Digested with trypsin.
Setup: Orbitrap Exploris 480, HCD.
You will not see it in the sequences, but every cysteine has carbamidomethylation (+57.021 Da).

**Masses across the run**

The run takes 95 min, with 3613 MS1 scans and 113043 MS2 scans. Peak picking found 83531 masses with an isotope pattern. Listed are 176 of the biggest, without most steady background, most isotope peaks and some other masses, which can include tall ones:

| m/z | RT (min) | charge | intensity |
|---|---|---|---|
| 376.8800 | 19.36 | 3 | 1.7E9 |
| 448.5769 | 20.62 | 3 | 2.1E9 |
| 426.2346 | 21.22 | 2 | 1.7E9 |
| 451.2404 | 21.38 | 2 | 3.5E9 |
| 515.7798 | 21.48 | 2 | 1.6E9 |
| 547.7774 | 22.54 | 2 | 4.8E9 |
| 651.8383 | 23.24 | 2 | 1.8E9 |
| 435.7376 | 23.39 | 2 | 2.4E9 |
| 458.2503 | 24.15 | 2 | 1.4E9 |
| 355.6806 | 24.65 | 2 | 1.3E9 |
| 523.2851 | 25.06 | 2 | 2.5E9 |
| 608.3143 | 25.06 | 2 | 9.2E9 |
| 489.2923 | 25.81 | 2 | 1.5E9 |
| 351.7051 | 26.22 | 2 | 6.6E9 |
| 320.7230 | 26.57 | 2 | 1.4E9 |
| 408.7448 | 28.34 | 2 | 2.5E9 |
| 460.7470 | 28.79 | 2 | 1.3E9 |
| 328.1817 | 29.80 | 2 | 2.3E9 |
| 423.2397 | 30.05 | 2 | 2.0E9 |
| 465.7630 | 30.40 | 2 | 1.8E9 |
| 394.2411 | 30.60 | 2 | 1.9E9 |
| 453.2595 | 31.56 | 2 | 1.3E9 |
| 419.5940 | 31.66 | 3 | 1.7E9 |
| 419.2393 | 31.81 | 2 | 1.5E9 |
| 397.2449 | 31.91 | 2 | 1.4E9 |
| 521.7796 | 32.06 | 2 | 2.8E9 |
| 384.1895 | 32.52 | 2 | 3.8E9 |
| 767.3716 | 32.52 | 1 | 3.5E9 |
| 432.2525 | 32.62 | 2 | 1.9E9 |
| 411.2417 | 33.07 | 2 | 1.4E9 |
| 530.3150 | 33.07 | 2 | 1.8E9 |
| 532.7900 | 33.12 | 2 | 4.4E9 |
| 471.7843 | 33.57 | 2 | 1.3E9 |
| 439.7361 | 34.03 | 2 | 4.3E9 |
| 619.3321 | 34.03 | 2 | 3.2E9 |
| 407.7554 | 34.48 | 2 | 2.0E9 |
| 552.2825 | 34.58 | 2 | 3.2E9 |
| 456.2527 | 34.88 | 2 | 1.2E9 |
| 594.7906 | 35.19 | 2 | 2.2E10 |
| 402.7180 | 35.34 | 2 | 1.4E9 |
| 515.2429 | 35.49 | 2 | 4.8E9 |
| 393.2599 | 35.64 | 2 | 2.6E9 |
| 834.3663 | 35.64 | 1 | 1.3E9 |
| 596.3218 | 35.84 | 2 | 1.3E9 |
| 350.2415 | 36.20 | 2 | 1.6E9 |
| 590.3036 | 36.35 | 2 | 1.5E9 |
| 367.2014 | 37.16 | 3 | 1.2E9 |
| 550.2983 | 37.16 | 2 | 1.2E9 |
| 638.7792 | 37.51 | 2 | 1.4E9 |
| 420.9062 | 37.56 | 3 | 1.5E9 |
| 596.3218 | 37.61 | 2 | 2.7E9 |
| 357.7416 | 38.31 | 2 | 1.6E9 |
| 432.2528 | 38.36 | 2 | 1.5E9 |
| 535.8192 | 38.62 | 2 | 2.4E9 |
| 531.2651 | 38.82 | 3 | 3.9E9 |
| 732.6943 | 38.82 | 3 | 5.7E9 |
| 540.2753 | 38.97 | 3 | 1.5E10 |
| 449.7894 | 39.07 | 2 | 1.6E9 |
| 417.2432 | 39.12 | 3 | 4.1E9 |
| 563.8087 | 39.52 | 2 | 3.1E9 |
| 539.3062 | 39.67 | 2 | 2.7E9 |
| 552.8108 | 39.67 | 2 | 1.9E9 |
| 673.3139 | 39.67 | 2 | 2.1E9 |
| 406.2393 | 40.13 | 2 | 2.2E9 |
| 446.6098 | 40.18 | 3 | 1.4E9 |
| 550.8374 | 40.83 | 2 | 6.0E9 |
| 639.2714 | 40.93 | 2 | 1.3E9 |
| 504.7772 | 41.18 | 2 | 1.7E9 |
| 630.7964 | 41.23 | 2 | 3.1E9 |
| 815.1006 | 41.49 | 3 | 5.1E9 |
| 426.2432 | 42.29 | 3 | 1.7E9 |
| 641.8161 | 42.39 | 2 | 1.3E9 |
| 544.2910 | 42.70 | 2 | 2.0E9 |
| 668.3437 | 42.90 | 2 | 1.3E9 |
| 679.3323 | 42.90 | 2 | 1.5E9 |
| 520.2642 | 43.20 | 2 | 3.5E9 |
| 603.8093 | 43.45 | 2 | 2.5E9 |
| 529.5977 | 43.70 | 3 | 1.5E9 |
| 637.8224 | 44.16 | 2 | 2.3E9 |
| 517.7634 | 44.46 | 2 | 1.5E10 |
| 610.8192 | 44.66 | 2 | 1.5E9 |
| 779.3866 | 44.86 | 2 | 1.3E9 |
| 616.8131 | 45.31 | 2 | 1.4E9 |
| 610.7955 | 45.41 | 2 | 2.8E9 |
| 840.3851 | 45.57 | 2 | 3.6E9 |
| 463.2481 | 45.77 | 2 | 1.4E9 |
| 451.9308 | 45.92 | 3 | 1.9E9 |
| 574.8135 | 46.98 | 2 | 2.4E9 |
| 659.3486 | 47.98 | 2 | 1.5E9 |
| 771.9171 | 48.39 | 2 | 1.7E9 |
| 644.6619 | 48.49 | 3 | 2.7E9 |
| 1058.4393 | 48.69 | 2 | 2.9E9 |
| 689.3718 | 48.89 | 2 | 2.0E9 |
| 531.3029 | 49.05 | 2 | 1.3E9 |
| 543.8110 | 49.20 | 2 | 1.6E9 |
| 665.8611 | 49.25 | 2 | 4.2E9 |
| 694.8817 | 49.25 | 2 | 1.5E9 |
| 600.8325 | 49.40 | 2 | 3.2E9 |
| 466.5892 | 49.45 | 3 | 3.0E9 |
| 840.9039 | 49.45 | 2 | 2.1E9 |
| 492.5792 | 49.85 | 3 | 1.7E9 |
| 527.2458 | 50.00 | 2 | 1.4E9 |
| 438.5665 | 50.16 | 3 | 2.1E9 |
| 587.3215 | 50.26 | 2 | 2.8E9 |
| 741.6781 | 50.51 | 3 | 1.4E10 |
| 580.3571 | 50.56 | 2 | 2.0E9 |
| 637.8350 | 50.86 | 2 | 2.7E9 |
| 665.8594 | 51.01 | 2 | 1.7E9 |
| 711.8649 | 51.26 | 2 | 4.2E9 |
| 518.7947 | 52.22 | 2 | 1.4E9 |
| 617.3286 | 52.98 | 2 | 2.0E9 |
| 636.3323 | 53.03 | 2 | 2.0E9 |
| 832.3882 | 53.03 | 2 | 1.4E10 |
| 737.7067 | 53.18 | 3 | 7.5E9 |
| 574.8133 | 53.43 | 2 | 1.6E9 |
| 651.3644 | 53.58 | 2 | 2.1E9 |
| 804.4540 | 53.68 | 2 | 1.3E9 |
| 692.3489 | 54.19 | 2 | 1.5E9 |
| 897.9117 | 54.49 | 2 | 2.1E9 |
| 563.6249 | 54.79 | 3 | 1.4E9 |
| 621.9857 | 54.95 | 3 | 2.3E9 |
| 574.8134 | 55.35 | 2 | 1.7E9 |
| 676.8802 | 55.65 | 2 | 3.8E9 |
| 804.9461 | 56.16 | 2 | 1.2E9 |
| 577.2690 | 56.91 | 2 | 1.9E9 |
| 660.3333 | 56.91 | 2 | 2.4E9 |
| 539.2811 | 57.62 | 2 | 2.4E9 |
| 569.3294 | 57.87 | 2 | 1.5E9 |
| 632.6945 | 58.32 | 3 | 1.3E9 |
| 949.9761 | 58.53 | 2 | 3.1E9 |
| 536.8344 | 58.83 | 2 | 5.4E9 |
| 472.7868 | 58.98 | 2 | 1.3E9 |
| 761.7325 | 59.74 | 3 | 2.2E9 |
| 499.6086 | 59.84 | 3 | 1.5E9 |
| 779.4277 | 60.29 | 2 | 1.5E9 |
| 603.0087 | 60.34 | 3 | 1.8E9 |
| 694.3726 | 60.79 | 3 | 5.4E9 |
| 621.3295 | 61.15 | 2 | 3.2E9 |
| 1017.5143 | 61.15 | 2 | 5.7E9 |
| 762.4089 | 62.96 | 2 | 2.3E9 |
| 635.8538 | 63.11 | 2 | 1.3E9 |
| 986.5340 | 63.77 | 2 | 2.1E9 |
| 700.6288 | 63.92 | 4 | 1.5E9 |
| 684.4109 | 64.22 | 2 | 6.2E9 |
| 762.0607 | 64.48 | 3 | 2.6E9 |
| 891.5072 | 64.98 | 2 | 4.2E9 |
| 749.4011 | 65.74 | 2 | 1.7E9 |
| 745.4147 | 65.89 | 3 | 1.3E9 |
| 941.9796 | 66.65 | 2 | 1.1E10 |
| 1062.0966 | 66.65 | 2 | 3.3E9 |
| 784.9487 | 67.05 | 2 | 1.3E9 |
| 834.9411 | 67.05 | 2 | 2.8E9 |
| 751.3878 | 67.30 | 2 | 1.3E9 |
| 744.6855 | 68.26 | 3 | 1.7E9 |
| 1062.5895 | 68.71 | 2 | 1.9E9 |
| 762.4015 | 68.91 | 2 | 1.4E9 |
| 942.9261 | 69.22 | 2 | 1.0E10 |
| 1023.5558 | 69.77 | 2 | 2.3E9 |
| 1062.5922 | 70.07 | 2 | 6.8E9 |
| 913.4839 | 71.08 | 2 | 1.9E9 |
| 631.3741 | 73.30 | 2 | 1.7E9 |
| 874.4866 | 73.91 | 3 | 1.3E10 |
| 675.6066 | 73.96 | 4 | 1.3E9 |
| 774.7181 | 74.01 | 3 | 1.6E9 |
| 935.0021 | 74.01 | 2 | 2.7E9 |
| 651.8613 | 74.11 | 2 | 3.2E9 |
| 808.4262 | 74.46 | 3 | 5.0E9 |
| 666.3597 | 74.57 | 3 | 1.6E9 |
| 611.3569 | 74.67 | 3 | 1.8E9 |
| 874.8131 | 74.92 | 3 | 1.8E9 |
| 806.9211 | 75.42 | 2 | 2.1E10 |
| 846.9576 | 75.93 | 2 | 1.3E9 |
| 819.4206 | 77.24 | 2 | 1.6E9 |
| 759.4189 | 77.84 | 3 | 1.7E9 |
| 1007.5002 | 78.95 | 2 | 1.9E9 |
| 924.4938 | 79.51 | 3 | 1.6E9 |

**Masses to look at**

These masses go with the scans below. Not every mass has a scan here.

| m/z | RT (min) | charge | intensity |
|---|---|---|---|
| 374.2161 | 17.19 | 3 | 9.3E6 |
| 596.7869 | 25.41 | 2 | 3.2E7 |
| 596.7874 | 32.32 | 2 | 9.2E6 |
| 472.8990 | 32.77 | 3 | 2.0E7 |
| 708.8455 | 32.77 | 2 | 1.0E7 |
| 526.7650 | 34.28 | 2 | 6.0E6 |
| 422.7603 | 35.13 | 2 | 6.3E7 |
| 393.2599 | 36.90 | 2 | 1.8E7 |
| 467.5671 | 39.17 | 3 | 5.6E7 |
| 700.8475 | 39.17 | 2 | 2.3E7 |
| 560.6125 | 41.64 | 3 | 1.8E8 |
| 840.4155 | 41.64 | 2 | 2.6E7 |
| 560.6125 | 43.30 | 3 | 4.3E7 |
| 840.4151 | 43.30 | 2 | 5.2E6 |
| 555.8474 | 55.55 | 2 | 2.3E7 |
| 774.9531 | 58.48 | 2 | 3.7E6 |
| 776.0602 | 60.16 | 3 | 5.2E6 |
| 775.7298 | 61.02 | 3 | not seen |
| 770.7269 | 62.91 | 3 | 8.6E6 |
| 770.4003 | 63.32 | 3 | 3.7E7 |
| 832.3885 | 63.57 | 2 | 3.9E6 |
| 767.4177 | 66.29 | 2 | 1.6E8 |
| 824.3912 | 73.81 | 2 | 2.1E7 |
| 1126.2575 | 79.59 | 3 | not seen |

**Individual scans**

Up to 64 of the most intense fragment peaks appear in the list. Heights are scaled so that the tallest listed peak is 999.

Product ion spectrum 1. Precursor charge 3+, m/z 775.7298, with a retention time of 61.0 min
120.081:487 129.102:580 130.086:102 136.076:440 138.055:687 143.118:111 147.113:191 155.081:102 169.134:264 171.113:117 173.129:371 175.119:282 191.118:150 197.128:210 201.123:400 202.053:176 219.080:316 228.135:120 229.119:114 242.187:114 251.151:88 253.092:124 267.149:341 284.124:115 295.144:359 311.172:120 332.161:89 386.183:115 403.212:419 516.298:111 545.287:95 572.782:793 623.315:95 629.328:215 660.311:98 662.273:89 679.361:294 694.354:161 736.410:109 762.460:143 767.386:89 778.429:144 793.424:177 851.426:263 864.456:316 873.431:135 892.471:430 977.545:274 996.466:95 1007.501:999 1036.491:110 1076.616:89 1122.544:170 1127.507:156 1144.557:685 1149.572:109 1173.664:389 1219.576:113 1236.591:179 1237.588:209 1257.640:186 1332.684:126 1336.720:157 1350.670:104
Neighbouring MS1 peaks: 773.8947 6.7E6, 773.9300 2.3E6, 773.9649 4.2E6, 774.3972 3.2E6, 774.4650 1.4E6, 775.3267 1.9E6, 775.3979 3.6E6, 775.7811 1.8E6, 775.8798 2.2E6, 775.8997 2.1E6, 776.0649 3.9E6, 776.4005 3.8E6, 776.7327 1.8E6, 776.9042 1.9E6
Annotation:
147.113 → y1 +K
694.354 → y6
793.424 → y7 +V
864.456 → y8 +A
977.545 → y9 +I
1076.616 → y10 +V
1173.664 → y11 +P
1336.720 → y12 +Y
219.080 → b2 +AM[Oxidation]
873.431 → b16^2+
129.102 → y1-H2O
130.086 → y1-NH3
155.081 → b2-CH4SO
284.124 → b3-CH4SO
120.081 → F immonium
136.076 → Y immonium
What it could be:
1. AM[Oxidation]EEDGVLKYPVIAVNNAFTK [99%]

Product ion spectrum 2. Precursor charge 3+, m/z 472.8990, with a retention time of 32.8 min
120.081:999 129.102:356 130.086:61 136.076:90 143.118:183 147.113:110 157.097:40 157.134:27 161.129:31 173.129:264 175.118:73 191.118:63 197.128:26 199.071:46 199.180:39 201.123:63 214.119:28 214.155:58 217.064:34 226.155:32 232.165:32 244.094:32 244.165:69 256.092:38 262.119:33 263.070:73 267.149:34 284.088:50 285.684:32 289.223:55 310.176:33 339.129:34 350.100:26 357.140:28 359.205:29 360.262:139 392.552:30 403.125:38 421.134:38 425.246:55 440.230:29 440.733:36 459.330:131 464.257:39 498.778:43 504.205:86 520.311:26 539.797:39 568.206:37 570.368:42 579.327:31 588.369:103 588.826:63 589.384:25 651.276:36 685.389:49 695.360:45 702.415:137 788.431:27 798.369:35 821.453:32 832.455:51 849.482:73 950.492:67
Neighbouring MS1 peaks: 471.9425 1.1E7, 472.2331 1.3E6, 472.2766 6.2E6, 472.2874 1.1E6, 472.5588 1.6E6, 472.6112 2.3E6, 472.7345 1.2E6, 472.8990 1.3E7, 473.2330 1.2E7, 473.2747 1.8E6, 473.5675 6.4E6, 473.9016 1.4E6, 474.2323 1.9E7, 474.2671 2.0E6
Annotation:
147.113 → y1 +K
289.223 → y2 +K[Methyl]
360.262 → y3 +A
459.330 → y4 +V
588.369 → y5 +E
702.415 → y6 +N
849.482 → y7 +F
425.246 → y7^2+
498.778 → y8^2+ +F
263.070 → b2 +M[Oxidation]D
350.100 → b3 +S
421.134 → b4 +A
568.206 → b5 +F
129.102 → y1-H2O
130.086 → y1-NH3
570.368 → y5-H2O
285.684 → y5-H2O^2+
685.389 → y6-NH3
832.455 → y7-NH3
199.071 → b2-CH4SO
357.140 → b4-CH4SO
403.125 → b4-H2O
504.205 → b5-CH4SO
651.276 → b6-CH4SO
214.155 → internal-AK[Methyl]
244.094 → internal-NE
262.119 → internal-FN
120.081 → F immonium
What it could be:
1. M[Oxidation]DSAFFNEVAK[Methyl]K [90%]

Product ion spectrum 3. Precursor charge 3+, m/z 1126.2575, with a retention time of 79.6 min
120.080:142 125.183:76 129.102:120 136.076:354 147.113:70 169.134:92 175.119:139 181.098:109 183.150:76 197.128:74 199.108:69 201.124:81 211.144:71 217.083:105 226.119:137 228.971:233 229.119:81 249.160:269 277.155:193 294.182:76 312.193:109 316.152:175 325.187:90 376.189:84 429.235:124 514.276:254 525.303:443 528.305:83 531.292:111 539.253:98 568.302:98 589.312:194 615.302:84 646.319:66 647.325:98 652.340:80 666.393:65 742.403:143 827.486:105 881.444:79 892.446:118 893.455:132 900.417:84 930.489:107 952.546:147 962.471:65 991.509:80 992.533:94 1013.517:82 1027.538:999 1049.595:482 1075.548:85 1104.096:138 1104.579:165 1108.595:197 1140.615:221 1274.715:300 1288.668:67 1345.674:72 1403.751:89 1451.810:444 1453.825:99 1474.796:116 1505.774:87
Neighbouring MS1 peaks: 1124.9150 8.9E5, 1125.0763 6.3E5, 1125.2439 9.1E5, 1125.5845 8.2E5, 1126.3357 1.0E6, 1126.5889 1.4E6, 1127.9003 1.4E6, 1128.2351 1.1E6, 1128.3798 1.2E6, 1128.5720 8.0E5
Annotation:
175.119 → y1 +R
589.312 → y5
930.489 → y8 +PMI
1027.538 → y9 +P
514.276 → y9^2+
1140.615 → y10 +I
1451.810 → y13 +PTI
615.302 → b6
294.182 → internal-PTI-H2O
312.193 → internal-PTI
429.235 → internal-TLDV
136.076 → Y immonium
What it could be:
1. GTLDVELGAYLTYTEGLQPTIIPPMIPGPYR picked at isotope +1 [60%]

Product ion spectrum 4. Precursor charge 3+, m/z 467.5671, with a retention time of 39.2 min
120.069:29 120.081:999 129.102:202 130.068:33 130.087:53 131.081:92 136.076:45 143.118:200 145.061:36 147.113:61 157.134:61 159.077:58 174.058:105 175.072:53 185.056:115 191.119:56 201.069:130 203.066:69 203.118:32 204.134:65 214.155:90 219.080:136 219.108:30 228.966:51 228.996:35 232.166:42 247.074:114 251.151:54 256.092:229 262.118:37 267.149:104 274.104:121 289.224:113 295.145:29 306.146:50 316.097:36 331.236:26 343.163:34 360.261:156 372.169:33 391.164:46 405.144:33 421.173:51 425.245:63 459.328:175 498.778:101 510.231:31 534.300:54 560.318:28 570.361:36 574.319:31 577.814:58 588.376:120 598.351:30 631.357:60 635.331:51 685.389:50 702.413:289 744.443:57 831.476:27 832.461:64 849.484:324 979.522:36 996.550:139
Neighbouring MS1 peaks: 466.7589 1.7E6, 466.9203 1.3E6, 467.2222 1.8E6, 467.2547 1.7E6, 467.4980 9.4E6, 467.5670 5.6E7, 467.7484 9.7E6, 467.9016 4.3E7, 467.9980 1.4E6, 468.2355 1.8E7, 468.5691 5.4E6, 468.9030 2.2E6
Compared with scan 2, this peptide measures about 16.00 Da lighter. Recurring here: scan 2's y2, y3, y4, y5, y6, y7, y7^2+ and y8^2+. Moved by the same mass: scan 2's b2 to 247.074, b4 to 405.144.
Annotation:
147.113 → y1 +K
289.224 → y2 +K[Methyl]
360.261 → y3 +A
459.328 → y4 +V
588.376 → y5 +E
702.413 → y6 +N
849.484 → y7 +F
425.245 → y7^2+
996.550 → y8 +F
498.778 → y8^2+
534.300 → y9^2+ +A
577.814 → y10^2+ +S
635.331 → y11^2+ +D
247.074 → b2 +MD
405.144 → b4 +SA
129.102 → y1-H2O
130.087 → y1-NH3
570.361 → y5-H2O
685.389 → y6-NH3
831.476 → y7-H2O
832.461 → y7-NH3
979.522 → y8-NH3
316.097 → b3-H2O
219.080 → a2
131.081 → internal-SA-CO
159.077 → internal-SA
175.072 → internal-DS-CO
185.056 → internal-DS-H2O
203.066 → internal-DS
214.155 → internal-AK[Methyl]
256.092 → internal-DSA-H2O
262.118 → internal-FN
267.149 → internal-FF-CO
274.104 → internal-DSA
295.145 → internal-FF
306.146 → internal-SAF
343.163 → internal-NEV
391.164 → internal-FNE
421.173 → internal-DSAF
120.081 → F immonium
What it could be:
1. MDSAFFNEVAK[Methyl]K [90%]

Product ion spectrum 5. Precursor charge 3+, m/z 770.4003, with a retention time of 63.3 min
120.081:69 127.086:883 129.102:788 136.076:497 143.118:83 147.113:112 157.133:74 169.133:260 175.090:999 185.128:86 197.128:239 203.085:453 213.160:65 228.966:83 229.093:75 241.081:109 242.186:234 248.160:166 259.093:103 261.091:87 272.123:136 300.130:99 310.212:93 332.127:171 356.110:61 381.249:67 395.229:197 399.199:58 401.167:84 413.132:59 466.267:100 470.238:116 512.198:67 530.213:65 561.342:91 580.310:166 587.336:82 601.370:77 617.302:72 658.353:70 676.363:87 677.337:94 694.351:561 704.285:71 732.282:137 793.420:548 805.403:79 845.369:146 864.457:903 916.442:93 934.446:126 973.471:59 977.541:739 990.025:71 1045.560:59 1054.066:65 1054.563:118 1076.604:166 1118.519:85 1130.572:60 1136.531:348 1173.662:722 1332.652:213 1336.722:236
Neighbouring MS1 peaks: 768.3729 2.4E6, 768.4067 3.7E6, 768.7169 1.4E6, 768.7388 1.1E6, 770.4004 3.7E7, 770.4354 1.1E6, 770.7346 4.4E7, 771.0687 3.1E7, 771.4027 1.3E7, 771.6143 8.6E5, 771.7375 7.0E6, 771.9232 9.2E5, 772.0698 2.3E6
Compared with scan 1, this peptide measures about 15.99 Da lighter. The peaks in common include that scan's y1, y6, y7, y8, y9, y10, y11 and y12. Moved by the same mass: that scan's b2 to 203.085.
Annotation:
147.113 → y1 +K
248.160 → y2 +T
395.229 → y3 +F
466.267 → y4 +A
580.310 → y5 +N
694.351 → y6 +N
793.420 → y7 +V
864.457 → y8 +A
977.541 → y9 +I
1076.604 → y10 +V
1173.662 → y11 +P
587.336 → y11^2+
1336.722 → y12 +Y
1054.066 → y19^2+
203.085 → b2 +AM
332.127 → b3 +E
732.282 → b7
845.369 → b8 +L
973.471 → b9 +K
1136.531 → b10 +Y
1332.652 → b12 +PV
129.102 → y1-H2O
1118.519 → b10-H2O
175.090 → a2
157.133 → internal-IA-CO
169.133 → internal-PV-CO
185.128 → internal-IA
197.128 → internal-PV
213.160 → internal-VL
229.093 → internal-NN
241.081 → internal-EE-H2O
242.186 → internal-LK
259.093 → internal-EE
261.091 → internal-ME
272.123 → internal-DGV
300.130 → internal-NNA
310.212 → internal-PVI
381.249 → internal-PVIA
399.199 → internal-AVNN
401.167 → internal-EDGV
120.081 → F immonium
136.076 → Y immonium
1054.563 → y19^2+ isotope
What it could be:
1. AMEEDGVLKYPVIAVNNAFTK [99%]

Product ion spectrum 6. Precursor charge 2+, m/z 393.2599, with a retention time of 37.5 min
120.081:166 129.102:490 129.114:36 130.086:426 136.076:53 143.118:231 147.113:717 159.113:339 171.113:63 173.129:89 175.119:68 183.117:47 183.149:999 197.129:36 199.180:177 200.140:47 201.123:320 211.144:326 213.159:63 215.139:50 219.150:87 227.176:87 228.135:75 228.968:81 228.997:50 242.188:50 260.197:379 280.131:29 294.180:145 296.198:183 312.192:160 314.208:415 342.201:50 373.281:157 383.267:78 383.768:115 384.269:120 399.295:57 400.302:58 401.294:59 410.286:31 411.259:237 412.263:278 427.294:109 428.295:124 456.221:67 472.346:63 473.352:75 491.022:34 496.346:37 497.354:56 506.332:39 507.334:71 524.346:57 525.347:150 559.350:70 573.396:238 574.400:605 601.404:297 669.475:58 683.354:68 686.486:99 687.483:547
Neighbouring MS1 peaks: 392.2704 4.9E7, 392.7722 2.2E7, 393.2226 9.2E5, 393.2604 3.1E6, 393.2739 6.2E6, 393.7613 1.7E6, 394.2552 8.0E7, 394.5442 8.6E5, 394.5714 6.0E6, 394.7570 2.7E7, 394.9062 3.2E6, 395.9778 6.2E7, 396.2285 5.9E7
Annotation: -
What it could be: no reliable match

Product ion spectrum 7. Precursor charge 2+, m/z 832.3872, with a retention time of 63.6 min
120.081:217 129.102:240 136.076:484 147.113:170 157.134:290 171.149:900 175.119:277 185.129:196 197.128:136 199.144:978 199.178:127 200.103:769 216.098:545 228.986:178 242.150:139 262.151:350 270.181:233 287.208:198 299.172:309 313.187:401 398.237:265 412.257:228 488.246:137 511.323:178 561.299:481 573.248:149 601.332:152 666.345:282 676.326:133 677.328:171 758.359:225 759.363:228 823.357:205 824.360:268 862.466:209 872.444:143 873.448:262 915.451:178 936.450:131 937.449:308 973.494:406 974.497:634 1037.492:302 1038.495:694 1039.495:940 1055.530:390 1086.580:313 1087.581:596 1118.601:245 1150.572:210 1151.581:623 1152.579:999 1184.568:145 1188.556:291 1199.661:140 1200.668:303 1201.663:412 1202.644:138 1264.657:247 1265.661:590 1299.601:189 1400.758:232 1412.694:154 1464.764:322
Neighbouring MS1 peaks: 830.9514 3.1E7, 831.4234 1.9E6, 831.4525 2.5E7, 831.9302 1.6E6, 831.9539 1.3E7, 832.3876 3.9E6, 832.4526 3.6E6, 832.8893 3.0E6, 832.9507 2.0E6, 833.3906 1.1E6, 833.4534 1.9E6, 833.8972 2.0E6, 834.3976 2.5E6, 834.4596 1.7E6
Annotation:
147.113 → y1 +K
915.451 → y7
1188.556 → y9 +SW
216.098 → b2 +SQ
129.102 → y1-H2O
120.081 → F immonium
136.076 → Y immonium
What it could be:
1. SQIM[Oxidation]SWFLDEYTK [45%]

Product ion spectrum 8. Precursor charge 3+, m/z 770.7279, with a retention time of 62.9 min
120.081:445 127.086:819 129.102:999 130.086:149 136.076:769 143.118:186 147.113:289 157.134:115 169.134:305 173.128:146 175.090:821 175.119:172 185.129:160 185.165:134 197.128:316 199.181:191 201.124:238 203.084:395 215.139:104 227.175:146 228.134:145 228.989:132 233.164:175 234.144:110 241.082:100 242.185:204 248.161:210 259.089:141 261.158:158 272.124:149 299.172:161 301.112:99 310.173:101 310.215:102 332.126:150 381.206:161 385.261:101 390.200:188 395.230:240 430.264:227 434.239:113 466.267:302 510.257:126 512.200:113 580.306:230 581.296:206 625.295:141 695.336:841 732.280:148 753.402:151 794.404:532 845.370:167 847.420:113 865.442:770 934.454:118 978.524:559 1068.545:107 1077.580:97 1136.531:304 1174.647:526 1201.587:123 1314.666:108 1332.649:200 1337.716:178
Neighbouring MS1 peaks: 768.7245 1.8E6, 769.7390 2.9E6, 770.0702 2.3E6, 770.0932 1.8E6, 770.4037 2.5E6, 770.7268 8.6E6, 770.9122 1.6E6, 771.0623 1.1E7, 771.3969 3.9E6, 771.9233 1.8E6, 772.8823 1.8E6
Against scan 5, the neutral mass is about 0.98 Da heavier. The peaks in common include scan 5's b8, b10, b12, y1, y2, y3, y4 and y5. Moved by the same mass: that scan's y6 to 695.336, y7 to 794.404, y8 to 865.442, y9 to 978.524, y11 to 1174.647.
Annotation:
147.113 → y1 +K
248.161 → y2 +T
395.230 → y3 +F
466.267 → y4 +A
580.306 → y5 +N
695.336 → y6 +N[Deamidated]
794.404 → y7 +V
865.442 → y8 +A
978.524 → y9 +I
1174.647 → y11 +PV
1337.716 → y12 +Y
203.084 → b2 +AM
332.126 → b3 +E
732.280 → b7
845.370 → b8 +L
1136.531 → b10 +KY
1332.649 → b12 +PV
129.102 → y1-H2O
130.086 → y1-NH3
175.090 → a2
157.134 → internal-IA-CO
169.134 → internal-PV-CO
185.129 → internal-IA
197.128 → internal-PV
242.185 → internal-LK
272.124 → internal-DGV
301.112 → internal-N[Deamidated]NA
120.081 → F immonium
136.076 → Y immonium
What it could be:
1. AMEEDGVLKYPVIAVN[Deamidated]NAFTK [50%]
2. AMEEDGVLKYPVIAVNN[Deamidated]AFTK [45%]
Same sequence; the site is what is uncertain.

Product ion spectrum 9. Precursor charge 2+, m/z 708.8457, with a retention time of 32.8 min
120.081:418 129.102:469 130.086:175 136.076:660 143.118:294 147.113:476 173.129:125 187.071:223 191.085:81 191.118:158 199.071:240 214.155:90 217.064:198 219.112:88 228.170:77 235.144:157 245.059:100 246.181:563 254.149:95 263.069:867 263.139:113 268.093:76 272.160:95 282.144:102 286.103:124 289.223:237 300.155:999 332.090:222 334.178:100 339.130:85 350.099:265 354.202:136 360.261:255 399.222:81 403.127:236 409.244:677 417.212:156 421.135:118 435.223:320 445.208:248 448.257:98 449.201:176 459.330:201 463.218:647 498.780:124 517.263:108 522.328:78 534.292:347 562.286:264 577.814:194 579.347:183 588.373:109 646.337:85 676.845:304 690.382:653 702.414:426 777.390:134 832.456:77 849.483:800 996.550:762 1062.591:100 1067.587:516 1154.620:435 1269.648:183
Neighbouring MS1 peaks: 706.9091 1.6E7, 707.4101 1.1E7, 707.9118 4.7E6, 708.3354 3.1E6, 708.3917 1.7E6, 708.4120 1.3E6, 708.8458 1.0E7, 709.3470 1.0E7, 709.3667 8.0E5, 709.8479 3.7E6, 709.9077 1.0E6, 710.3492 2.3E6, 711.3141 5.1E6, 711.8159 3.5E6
Same neutral mass as scan 2, in a different charge state and at about the same time. The peaks in common include scan 2's y1, y2, y3, y4, y5, y6, y7 and y8^2+.
Annotation:
147.113 → y1 +K
289.223 → y2 +K[Methyl]
360.261 → y3 +A
459.330 → y4 +V
588.373 → y5 +E
702.414 → y6 +N
849.483 → y7 +F
996.550 → y8 +F
498.780 → y8^2+
1067.587 → y9 +A
534.292 → y9^2+
1154.620 → y10 +S
577.814 → y10^2+
1269.648 → y11 +D
263.069 → b2 +M[Oxidation]D
350.099 → b3 +S
421.135 → b4 +A
129.102 → y1-H2O
130.086 → y1-NH3
832.456 → y7-NH3
199.071 → b2-CH4SO
245.059 → b2-H2O
286.103 → b3-CH4SO
332.090 → b3-H2O
403.127 → b4-H2O
676.845 → p-CH4SO^2+
191.118 → internal-AF-CO
214.155 → internal-AK[Methyl]
219.112 → internal-AF
282.144 → internal-EVA-H2O
300.155 → internal-EVA
120.081 → F immonium
What it could be:
1. M[Oxidation]DSAFFNEVAK[Methyl]K [90%]

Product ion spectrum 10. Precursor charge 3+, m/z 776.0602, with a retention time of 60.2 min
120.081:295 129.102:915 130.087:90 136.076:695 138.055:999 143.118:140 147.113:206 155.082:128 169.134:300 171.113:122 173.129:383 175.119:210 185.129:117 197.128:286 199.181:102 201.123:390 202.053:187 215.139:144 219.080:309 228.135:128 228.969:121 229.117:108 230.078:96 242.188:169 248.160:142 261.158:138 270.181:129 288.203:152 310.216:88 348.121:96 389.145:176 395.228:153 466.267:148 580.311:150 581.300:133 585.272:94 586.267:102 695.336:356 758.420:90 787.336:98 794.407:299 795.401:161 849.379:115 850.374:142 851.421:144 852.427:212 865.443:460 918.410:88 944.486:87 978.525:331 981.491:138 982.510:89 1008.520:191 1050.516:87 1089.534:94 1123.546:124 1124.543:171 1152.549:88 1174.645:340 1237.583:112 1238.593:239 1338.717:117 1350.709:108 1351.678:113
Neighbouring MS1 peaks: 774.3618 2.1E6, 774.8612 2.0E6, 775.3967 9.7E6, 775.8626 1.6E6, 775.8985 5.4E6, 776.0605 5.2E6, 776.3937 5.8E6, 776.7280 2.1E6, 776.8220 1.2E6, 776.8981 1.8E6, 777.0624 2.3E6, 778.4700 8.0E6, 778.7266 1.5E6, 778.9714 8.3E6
Compared with scan 1, the neutral mass is about 0.99 Da heavier. Shared peaks include that scan's b2 and y1. Moved by the same mass: that scan's y6 to 695.336, y7 to 794.407, y8 to 865.443, y9 to 978.525, y11 to 1174.645.
Annotation:
147.113 → y1 +K
248.160 → y2 +T
395.228 → y3 +F
466.267 → y4 +A
580.311 → y5 +N
695.336 → y6 +N[Deamidated]
794.407 → y7 +V
865.443 → y8 +A
978.525 → y9 +I
1174.645 → y11 +PV
219.080 → b2 +AM[Oxidation]
348.121 → b3 +E
129.102 → y1-H2O
130.087 → y1-NH3
155.082 → b2-CH4SO
270.181 → internal-GVL
120.081 → F immonium
136.076 → Y immonium
What it could be:
1. AM[Oxidation]EEDGVLKYPVIAVN[Deamidated]NAFTK [75%]
2. AM[Oxidation]EEDGVLKYPVIAVNN[Deamidated]AFTK [25%]
Same sequence; the site is what is uncertain.

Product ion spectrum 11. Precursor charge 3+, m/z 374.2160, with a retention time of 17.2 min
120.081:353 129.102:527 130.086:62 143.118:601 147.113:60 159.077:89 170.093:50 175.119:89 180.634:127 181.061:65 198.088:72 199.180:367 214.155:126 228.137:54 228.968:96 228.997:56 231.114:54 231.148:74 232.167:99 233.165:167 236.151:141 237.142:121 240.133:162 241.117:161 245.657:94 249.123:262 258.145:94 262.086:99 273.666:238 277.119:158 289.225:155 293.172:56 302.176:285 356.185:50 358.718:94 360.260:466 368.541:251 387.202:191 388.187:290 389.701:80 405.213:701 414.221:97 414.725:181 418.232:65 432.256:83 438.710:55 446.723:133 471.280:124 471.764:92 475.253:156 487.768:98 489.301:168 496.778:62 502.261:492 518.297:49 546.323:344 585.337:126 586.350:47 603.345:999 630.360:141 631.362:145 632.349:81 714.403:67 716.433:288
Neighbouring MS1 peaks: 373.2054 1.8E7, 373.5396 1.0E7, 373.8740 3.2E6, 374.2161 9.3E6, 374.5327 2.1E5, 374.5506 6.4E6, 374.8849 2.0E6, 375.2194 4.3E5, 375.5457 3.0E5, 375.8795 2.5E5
Annotation: -
What it could be: none found

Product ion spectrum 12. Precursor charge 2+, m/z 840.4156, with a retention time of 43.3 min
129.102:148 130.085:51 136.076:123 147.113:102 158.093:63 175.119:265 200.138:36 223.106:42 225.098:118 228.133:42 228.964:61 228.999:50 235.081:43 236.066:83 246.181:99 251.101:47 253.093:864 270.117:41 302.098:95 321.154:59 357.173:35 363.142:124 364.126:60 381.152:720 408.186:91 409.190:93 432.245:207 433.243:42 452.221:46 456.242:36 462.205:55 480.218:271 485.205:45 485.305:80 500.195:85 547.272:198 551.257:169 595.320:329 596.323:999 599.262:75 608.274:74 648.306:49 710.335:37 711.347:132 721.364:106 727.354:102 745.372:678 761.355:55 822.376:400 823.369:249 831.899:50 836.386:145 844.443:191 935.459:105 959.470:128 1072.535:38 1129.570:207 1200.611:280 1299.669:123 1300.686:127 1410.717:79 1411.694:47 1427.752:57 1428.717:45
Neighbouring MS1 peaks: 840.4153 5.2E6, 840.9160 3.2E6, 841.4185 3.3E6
Annotation:
147.113 → y1 +K
246.181 → y2 +V
432.245 → y4 +GE
547.272 → y5 +D
745.372 → y7 +PT
844.443 → y8 +V
959.470 → y9 +D
1129.570 → y11 +GI
1200.611 → y12 +A
1299.669 → y13 +V
1427.752 → y14 +Q
253.093 → b2 +DH
381.152 → b3 +Q
480.218 → b4 +V
551.257 → b5 +A
608.274 → b6 +G
721.364 → b7 +I
836.386 → b8 +D
935.459 → b9 +V
129.102 → y1-H2O
130.085 → y1-NH3
727.354 → y7-H2O
1410.717 → y14-NH3
235.081 → b2-H2O
363.142 → b3-H2O
364.126 → b3-NH3
462.205 → b4-H2O
225.098 → a2
452.221 → a4
831.899 → p-NH3^2+
200.138 → internal-QV-CO
228.133 → internal-QV
302.098 → internal-DGE
500.195 → internal-PTDGE
What it could be:
1. DHQVAGIDVPTDGEVK [99%]

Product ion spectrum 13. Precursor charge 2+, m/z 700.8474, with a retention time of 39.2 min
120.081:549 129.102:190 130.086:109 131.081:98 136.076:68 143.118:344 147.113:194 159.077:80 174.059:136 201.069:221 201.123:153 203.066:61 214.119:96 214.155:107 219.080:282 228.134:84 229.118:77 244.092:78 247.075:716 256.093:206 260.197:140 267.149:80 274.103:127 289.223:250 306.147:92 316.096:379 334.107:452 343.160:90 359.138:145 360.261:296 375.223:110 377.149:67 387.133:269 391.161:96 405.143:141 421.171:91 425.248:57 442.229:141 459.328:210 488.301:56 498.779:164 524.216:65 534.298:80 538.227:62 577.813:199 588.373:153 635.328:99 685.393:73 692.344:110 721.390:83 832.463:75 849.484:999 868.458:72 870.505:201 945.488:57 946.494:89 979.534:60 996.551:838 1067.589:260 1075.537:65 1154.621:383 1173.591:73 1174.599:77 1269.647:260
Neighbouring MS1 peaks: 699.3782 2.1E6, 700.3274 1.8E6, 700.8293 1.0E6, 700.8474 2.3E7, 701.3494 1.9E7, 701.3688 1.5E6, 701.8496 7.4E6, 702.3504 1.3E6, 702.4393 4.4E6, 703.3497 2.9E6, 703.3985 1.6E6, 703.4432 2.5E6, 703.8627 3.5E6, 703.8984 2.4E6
The same neutral mass as scan 4, in a different charge state and at about the same time. The peaks in common include that scan's y5, y7, y7^2+, y8, y8^2+, y9^2+, y10^2+ and y11^2+.
Annotation:
147.113 → y1 +K
289.223 → y2 +K[Methyl]
360.261 → y3 +A
459.328 → y4 +V
588.373 → y5 +E
849.484 → y7 +FN
425.248 → y7^2+
996.551 → y8 +F
498.779 → y8^2+
1067.589 → y9 +A
534.298 → y9^2+
1154.621 → y10 +S
577.813 → y10^2+
1269.647 → y11 +D
635.328 → y11^2+
247.075 → b2 +MD
334.107 → b3 +S
405.143 → b4 +A
129.102 → y1-H2O
130.086 → y1-NH3
685.393 → y6-NH3
832.463 → y7-NH3
979.534 → y8-NH3
316.096 → b3-H2O
387.133 → b4-H2O
219.080 → a2
377.149 → a4
131.081 → internal-SA-CO
159.077 → internal-SA
201.123 → internal-EV-CO
203.066 → internal-DS
214.155 → internal-AK[Methyl]
229.118 → internal-EV
244.092 → internal-NE
256.093 → internal-DSA-H2O
274.103 → internal-DSA
306.147 → internal-SAF
343.160 → internal-NEV
391.161 → internal-FNE
421.171 → internal-DSAF
538.227 → internal-FFNE
120.081 → F immonium
What it could be:
1. MDSAFFNEVAK[Methyl]K [90%]

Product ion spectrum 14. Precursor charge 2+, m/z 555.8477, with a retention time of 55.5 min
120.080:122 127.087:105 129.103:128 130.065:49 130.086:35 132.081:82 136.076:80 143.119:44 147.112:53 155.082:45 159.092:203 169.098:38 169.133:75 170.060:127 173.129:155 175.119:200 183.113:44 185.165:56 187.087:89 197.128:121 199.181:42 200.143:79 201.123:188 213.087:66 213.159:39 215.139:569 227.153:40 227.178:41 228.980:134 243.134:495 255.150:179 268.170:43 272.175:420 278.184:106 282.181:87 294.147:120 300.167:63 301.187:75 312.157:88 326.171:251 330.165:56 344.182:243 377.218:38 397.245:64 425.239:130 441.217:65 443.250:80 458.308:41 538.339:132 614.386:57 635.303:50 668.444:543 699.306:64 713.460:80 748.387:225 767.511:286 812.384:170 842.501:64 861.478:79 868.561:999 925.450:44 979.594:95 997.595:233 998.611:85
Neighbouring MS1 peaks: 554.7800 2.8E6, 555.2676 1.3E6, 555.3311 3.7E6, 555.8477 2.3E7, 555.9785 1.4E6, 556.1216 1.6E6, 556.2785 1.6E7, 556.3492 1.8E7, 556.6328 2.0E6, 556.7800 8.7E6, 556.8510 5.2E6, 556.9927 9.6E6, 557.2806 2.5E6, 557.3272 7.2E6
Annotation:
175.119 → y1 +R
458.308 → y4 +ALV
278.184 → y5^2+ +P
668.444 → y6 +I
767.511 → y7 +V
868.561 → y8 +T
243.134 → b2 +VE[Methyl]
344.182 → b3 +T
443.250 → b4 +V
538.339 → y5-NH3
326.171 → b3-H2O
425.239 → b4-H2O
215.139 → a2
169.098 → internal-PA
173.129 → internal-TV-CO
183.113 → internal-TV-H2O
185.165 → internal-VI-CO
201.123 → internal-TV
213.159 → internal-VI
282.181 → internal-IPA
What it could be:
1. VE[Methyl]TVIPALVR [45%]

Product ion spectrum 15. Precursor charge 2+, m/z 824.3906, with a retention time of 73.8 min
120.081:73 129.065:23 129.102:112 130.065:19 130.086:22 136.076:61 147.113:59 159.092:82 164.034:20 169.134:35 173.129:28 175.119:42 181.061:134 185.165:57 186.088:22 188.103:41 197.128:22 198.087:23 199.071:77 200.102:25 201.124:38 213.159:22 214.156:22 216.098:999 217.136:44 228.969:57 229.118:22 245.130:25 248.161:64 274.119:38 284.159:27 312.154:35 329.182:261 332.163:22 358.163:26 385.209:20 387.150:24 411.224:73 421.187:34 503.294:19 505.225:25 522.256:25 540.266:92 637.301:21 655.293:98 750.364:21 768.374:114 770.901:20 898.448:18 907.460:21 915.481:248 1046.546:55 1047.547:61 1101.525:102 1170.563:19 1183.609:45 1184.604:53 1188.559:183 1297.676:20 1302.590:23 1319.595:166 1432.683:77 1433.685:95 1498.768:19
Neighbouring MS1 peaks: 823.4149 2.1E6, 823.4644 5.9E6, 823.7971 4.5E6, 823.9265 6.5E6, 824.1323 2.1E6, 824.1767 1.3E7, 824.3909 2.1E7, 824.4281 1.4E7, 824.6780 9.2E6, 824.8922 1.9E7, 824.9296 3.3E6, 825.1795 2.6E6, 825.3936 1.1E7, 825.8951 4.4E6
Annotation:
147.113 → y1 +K
248.161 → y2 +T
411.224 → y3 +Y
540.266 → y4 +E
655.293 → y5 +D
768.374 → y6 +L
1101.525 → y8 +WF
1188.559 → y9 +S
1319.595 → y10 +M
1432.683 → y11 +I
216.098 → b2 +SQ
329.182 → b3 +I
129.102 → y1-H2O
130.086 → y1-NH3
522.256 → y4-H2O
750.364 → y6-H2O
198.087 → b2-H2O
199.071 → b2-NH3
312.154 → b3-NH3
188.103 → a2
201.124 → internal-LD-CO
217.136 → internal-IM-CO
229.118 → internal-LD
245.130 → internal-IM
274.119 → internal-SW
332.163 → internal-IMS
358.163 → internal-LDE
421.187 → internal-SWF
120.081 → F immonium
136.076 → Y immonium
159.092 → W immonium
1433.685 → y11 isotope
What it could be:
1. SQIMSWFLDEYTK [99%]

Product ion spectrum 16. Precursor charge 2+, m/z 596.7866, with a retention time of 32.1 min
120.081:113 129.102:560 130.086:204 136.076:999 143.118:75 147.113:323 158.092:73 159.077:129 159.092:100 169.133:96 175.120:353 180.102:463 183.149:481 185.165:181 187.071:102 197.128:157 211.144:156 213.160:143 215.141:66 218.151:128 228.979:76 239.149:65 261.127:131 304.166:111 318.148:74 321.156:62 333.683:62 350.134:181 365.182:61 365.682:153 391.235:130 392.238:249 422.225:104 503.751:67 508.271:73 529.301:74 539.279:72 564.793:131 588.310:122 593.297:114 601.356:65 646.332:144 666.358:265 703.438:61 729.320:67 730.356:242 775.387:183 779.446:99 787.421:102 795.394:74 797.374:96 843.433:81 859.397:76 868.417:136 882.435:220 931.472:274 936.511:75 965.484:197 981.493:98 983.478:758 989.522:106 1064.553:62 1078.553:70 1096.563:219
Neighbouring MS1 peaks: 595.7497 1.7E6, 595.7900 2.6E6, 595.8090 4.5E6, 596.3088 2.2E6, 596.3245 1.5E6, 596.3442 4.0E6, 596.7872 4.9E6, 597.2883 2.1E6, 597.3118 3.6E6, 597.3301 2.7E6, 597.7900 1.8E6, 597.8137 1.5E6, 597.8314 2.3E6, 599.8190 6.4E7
Annotation: -
What it could be: unassigned

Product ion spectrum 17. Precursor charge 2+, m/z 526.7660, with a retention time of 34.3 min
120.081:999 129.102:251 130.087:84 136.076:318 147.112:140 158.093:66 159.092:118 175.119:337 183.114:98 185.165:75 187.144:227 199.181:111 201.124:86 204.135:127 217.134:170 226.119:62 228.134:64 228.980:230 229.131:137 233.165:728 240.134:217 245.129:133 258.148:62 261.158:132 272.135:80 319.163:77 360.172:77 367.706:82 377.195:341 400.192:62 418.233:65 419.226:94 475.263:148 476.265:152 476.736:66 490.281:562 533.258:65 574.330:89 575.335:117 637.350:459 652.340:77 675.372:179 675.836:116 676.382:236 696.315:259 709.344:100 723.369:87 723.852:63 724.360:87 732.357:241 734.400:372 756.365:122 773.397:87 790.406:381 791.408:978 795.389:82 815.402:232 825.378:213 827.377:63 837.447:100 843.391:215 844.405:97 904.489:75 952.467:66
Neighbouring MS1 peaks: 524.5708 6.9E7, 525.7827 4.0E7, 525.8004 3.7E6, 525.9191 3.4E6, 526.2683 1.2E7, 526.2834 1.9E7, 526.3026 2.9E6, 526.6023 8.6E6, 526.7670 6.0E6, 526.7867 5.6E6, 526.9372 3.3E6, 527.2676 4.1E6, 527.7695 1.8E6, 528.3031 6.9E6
Annotation:
147.112 → y1 +K
204.135 → y2 +G
319.163 → y3 +D
418.233 → y4 +V
533.258 → y5 +D
696.315 → y6 +Y
795.389 → y7 +V
258.148 → b3 +GSL
129.102 → y1-H2O
130.087 → y1-NH3
240.134 → b3-H2O
136.076 → Y immonium
What it could be:
1. GSLVYDVDGK [90%]

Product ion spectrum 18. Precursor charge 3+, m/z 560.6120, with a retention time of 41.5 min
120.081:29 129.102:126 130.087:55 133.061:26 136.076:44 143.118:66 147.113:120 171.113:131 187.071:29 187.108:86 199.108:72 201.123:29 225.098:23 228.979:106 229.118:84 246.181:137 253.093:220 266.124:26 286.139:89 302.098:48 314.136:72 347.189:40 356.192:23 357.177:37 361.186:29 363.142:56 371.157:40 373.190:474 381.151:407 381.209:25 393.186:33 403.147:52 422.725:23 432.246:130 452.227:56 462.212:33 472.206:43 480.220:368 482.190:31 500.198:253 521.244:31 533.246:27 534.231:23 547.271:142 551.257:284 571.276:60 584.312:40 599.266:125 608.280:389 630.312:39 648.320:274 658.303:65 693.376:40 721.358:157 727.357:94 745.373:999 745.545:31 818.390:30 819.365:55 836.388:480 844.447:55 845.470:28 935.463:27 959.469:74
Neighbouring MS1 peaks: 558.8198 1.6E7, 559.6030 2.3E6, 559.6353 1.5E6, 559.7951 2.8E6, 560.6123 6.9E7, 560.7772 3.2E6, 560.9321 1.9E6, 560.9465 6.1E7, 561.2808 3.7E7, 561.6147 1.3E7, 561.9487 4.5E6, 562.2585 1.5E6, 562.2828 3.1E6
The same neutral mass as scan 12, in a different charge state, but 2 min earlier. Recurring here: scan 12's b9, y1, y2, y4, y5, y7, y8 and y9.
Annotation:
147.113 → y1 +K
246.181 → y2 +V
432.246 → y4 +GE
547.271 → y5 +D
648.320 → y6 +T
745.373 → y7 +P
373.190 → y7^2+
844.447 → y8 +V
422.725 → y8^2+
959.469 → y9 +D
253.093 → b2 +DH
381.151 → b3 +Q
480.220 → b4 +V
551.257 → b5 +A
608.280 → b6 +G
721.358 → b7 +I
361.186 → b7^2+
836.388 → b8 +D
935.463 → b9 +V
129.102 → y1-H2O
130.087 → y1-NH3
630.312 → y6-H2O
727.357 → y7-H2O
363.142 → b3-H2O
462.212 → b4-H2O
533.246 → b5-H2O
534.231 → b5-NH3
819.365 → b8-NH3
225.098 → a2
452.227 → a4
143.118 → internal-VA-CO
171.113 → internal-VA
187.071 → internal-GE
199.108 → internal-PT
201.123 → internal-ID-CO
229.118 → internal-ID
266.124 → internal-HQ
286.139 → internal-GID
302.098 → internal-DGE
314.136 → internal-PTD
356.192 → internal-QVAG
357.177 → internal-AGID
371.157 → internal-PTDG
403.147 → internal-TDGE
500.198 → internal-PTDGE
599.266 → internal-PTDGEV
What it could be:
1. DHQVAGIDVPTDGEVK [99%]

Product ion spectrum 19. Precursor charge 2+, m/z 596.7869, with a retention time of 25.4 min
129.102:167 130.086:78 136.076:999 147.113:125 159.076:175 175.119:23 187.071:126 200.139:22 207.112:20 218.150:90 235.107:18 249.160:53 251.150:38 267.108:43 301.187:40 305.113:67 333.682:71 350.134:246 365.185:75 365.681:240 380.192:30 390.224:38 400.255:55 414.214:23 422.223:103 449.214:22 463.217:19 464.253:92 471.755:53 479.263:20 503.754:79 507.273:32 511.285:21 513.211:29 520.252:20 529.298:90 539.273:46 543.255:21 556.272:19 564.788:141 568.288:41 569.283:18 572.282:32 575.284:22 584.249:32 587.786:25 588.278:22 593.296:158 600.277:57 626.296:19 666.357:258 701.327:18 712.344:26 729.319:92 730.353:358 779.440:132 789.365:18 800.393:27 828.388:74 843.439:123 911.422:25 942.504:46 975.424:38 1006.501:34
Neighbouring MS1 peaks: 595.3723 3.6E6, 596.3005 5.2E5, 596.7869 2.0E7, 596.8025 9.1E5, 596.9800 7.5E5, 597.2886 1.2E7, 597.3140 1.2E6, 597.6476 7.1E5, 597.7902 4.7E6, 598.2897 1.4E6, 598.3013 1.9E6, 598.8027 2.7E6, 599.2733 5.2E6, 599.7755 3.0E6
Annotation: -
What it could be: no confident match

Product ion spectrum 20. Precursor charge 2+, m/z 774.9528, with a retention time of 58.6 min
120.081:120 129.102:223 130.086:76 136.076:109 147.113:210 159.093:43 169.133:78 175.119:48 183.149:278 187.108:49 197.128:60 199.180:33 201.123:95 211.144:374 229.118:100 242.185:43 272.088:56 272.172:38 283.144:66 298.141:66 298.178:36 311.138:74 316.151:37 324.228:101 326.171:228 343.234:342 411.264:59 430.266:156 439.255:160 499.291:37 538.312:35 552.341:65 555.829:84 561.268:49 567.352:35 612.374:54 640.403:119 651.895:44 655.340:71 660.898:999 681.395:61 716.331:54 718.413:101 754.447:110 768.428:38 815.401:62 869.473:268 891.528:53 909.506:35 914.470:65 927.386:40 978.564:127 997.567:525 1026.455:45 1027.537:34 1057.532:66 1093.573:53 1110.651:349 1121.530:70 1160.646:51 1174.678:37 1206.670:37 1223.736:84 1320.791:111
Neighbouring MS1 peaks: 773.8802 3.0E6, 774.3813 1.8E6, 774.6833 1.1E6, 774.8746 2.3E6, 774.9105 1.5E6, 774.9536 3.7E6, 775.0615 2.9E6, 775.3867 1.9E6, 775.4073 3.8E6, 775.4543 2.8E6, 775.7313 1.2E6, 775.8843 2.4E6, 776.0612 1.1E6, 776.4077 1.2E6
Annotation:
147.113 → y1 +K
343.234 → y3 +PV
430.266 → y4 +S
640.403 → y6 +PL
754.447 → y7 +N
869.473 → y8 +D
997.567 → y9 +K
499.291 → y9^2+
1110.651 → y10 +I
555.829 → y10^2+
1223.736 → y11 +L
612.374 → y11^2+
1320.791 → y12 +P
660.898 → y12^2+
718.413 → y13^2+ +D
229.118 → b2 +ID
326.171 → b3 +P
439.255 → b4 +L
552.341 → b5 +I
909.506 → b8 +KDN
1206.670 → b11 +PLS
129.102 → y1-H2O
130.086 → y1-NH3
651.895 → y12-H2O^2+
201.123 → a2
298.178 → a3
169.133 → internal-PV-CO
183.149 → internal-PL-CO
197.128 → internal-PV
211.144 → internal-PL
242.185 → internal-IK
324.228 → internal-PLI
567.352 → internal-PLIKD
681.395 → internal-PLIKDN
What it could be:
1. IDPLIKDNPLSPVK [99%]

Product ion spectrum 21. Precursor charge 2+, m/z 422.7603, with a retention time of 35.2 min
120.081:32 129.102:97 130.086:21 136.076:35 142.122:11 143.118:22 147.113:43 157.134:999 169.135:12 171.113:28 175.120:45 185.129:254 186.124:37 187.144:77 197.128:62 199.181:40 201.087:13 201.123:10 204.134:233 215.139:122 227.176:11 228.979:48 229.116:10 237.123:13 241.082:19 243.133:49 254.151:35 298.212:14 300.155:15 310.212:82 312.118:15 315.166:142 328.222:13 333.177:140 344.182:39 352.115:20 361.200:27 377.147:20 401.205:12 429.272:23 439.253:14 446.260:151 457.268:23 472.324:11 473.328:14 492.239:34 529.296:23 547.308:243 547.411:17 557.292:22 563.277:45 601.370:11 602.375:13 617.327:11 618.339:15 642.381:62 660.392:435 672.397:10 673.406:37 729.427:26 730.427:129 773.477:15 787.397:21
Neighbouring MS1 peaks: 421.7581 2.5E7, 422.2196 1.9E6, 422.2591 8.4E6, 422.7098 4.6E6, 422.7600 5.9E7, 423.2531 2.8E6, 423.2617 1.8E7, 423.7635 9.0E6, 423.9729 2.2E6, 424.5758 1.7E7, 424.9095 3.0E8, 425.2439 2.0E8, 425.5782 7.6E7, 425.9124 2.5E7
Annotation:
147.113 → y1 +K
204.134 → y2 +G
333.177 → y3 +E
446.260 → y4 +L
547.308 → y5 +T
660.392 → y6 +L
773.477 → y7 +I
185.129 → b2 +AI
298.212 → b3 +L
129.102 → y1-H2O
130.086 → y1-NH3
186.124 → y2-H2O
315.166 → y3-H2O
529.296 → y5-H2O
642.381 → y6-H2O
157.134 → a2
187.144 → internal-LT-CO
197.128 → internal-LT-H2O
199.181 → internal-IL-CO
215.139 → internal-LT
227.176 → internal-IL
243.133 → internal-LE
300.155 → internal-LEG
310.212 → internal-ILT-H2O
328.222 → internal-ILT
344.182 → internal-TLE
401.205 → internal-TLEG
457.268 → internal-LTLE
What it could be:
1. AILTLEGK [99%]

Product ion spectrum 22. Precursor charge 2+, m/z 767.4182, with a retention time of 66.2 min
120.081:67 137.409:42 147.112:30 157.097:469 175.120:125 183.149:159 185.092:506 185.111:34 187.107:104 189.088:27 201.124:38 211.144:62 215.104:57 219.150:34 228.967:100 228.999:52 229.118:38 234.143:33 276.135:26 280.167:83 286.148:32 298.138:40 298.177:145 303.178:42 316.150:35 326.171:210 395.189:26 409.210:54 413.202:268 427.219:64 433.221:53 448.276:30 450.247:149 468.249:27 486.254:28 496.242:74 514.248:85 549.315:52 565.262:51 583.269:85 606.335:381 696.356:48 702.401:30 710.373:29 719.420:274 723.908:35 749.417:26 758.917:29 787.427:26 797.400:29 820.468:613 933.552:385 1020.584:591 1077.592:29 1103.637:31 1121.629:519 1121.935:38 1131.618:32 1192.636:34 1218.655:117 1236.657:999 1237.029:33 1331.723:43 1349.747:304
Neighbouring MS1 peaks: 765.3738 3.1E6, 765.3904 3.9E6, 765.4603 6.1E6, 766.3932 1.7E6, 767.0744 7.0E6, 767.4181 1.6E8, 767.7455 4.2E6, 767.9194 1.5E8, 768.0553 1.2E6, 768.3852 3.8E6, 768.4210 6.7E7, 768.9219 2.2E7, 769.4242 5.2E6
Annotation: -
What it could be: not identified

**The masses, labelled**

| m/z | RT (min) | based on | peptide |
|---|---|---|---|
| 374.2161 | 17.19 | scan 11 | unknown |
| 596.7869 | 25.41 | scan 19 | unknown |
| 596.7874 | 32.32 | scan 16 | unknown |
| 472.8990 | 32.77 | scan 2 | M[Oxidation]DSAFFNEVAK[Methyl]K |
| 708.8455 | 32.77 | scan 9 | M[Oxidation]DSAFFNEVAK[Methyl]K |
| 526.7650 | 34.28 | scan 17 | GSLVYDVDGK |
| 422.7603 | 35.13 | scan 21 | AILTLEGK |
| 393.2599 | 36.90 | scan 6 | unknown |
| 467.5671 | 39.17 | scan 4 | MDSAFFNEVAK[Methyl]K |
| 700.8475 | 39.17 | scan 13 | MDSAFFNEVAK[Methyl]K |
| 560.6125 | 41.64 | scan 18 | DHQVAGIDVPTDGEVK |
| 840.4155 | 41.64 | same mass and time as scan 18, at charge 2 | DHQVAGIDVPTDGEVK |
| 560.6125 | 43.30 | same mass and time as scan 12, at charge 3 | DHQVAGIDVPTDGEVK |
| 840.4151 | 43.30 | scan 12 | DHQVAGIDVPTDGEVK |
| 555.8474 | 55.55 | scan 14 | VE[Methyl]TVIPALVR (only a guess) |
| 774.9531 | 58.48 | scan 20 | IDPLIKDNPLSPVK |
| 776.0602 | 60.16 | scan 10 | AM[Oxidation]EEDGVLKYPVIAVN[Deamidated]NAFTK (site uncertain) |
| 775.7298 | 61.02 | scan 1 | AM[Oxidation]EEDGVLKYPVIAVNNAFTK |
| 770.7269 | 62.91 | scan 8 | AMEEDGVLKYPVIAVN[Deamidated]NAFTK (site uncertain) |
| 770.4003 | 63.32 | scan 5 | AMEEDGVLKYPVIAVNNAFTK |
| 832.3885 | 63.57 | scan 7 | SQIM[Oxidation]SWFLDEYTK (only a guess) |
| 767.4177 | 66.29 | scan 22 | unknown |
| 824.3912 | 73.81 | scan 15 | SQIMSWFLDEYTK |
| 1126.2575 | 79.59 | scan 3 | GTLDVELGAYLTYTEGLQPTIIPPMIPGPYR picked at isotope +1 (uncertain) |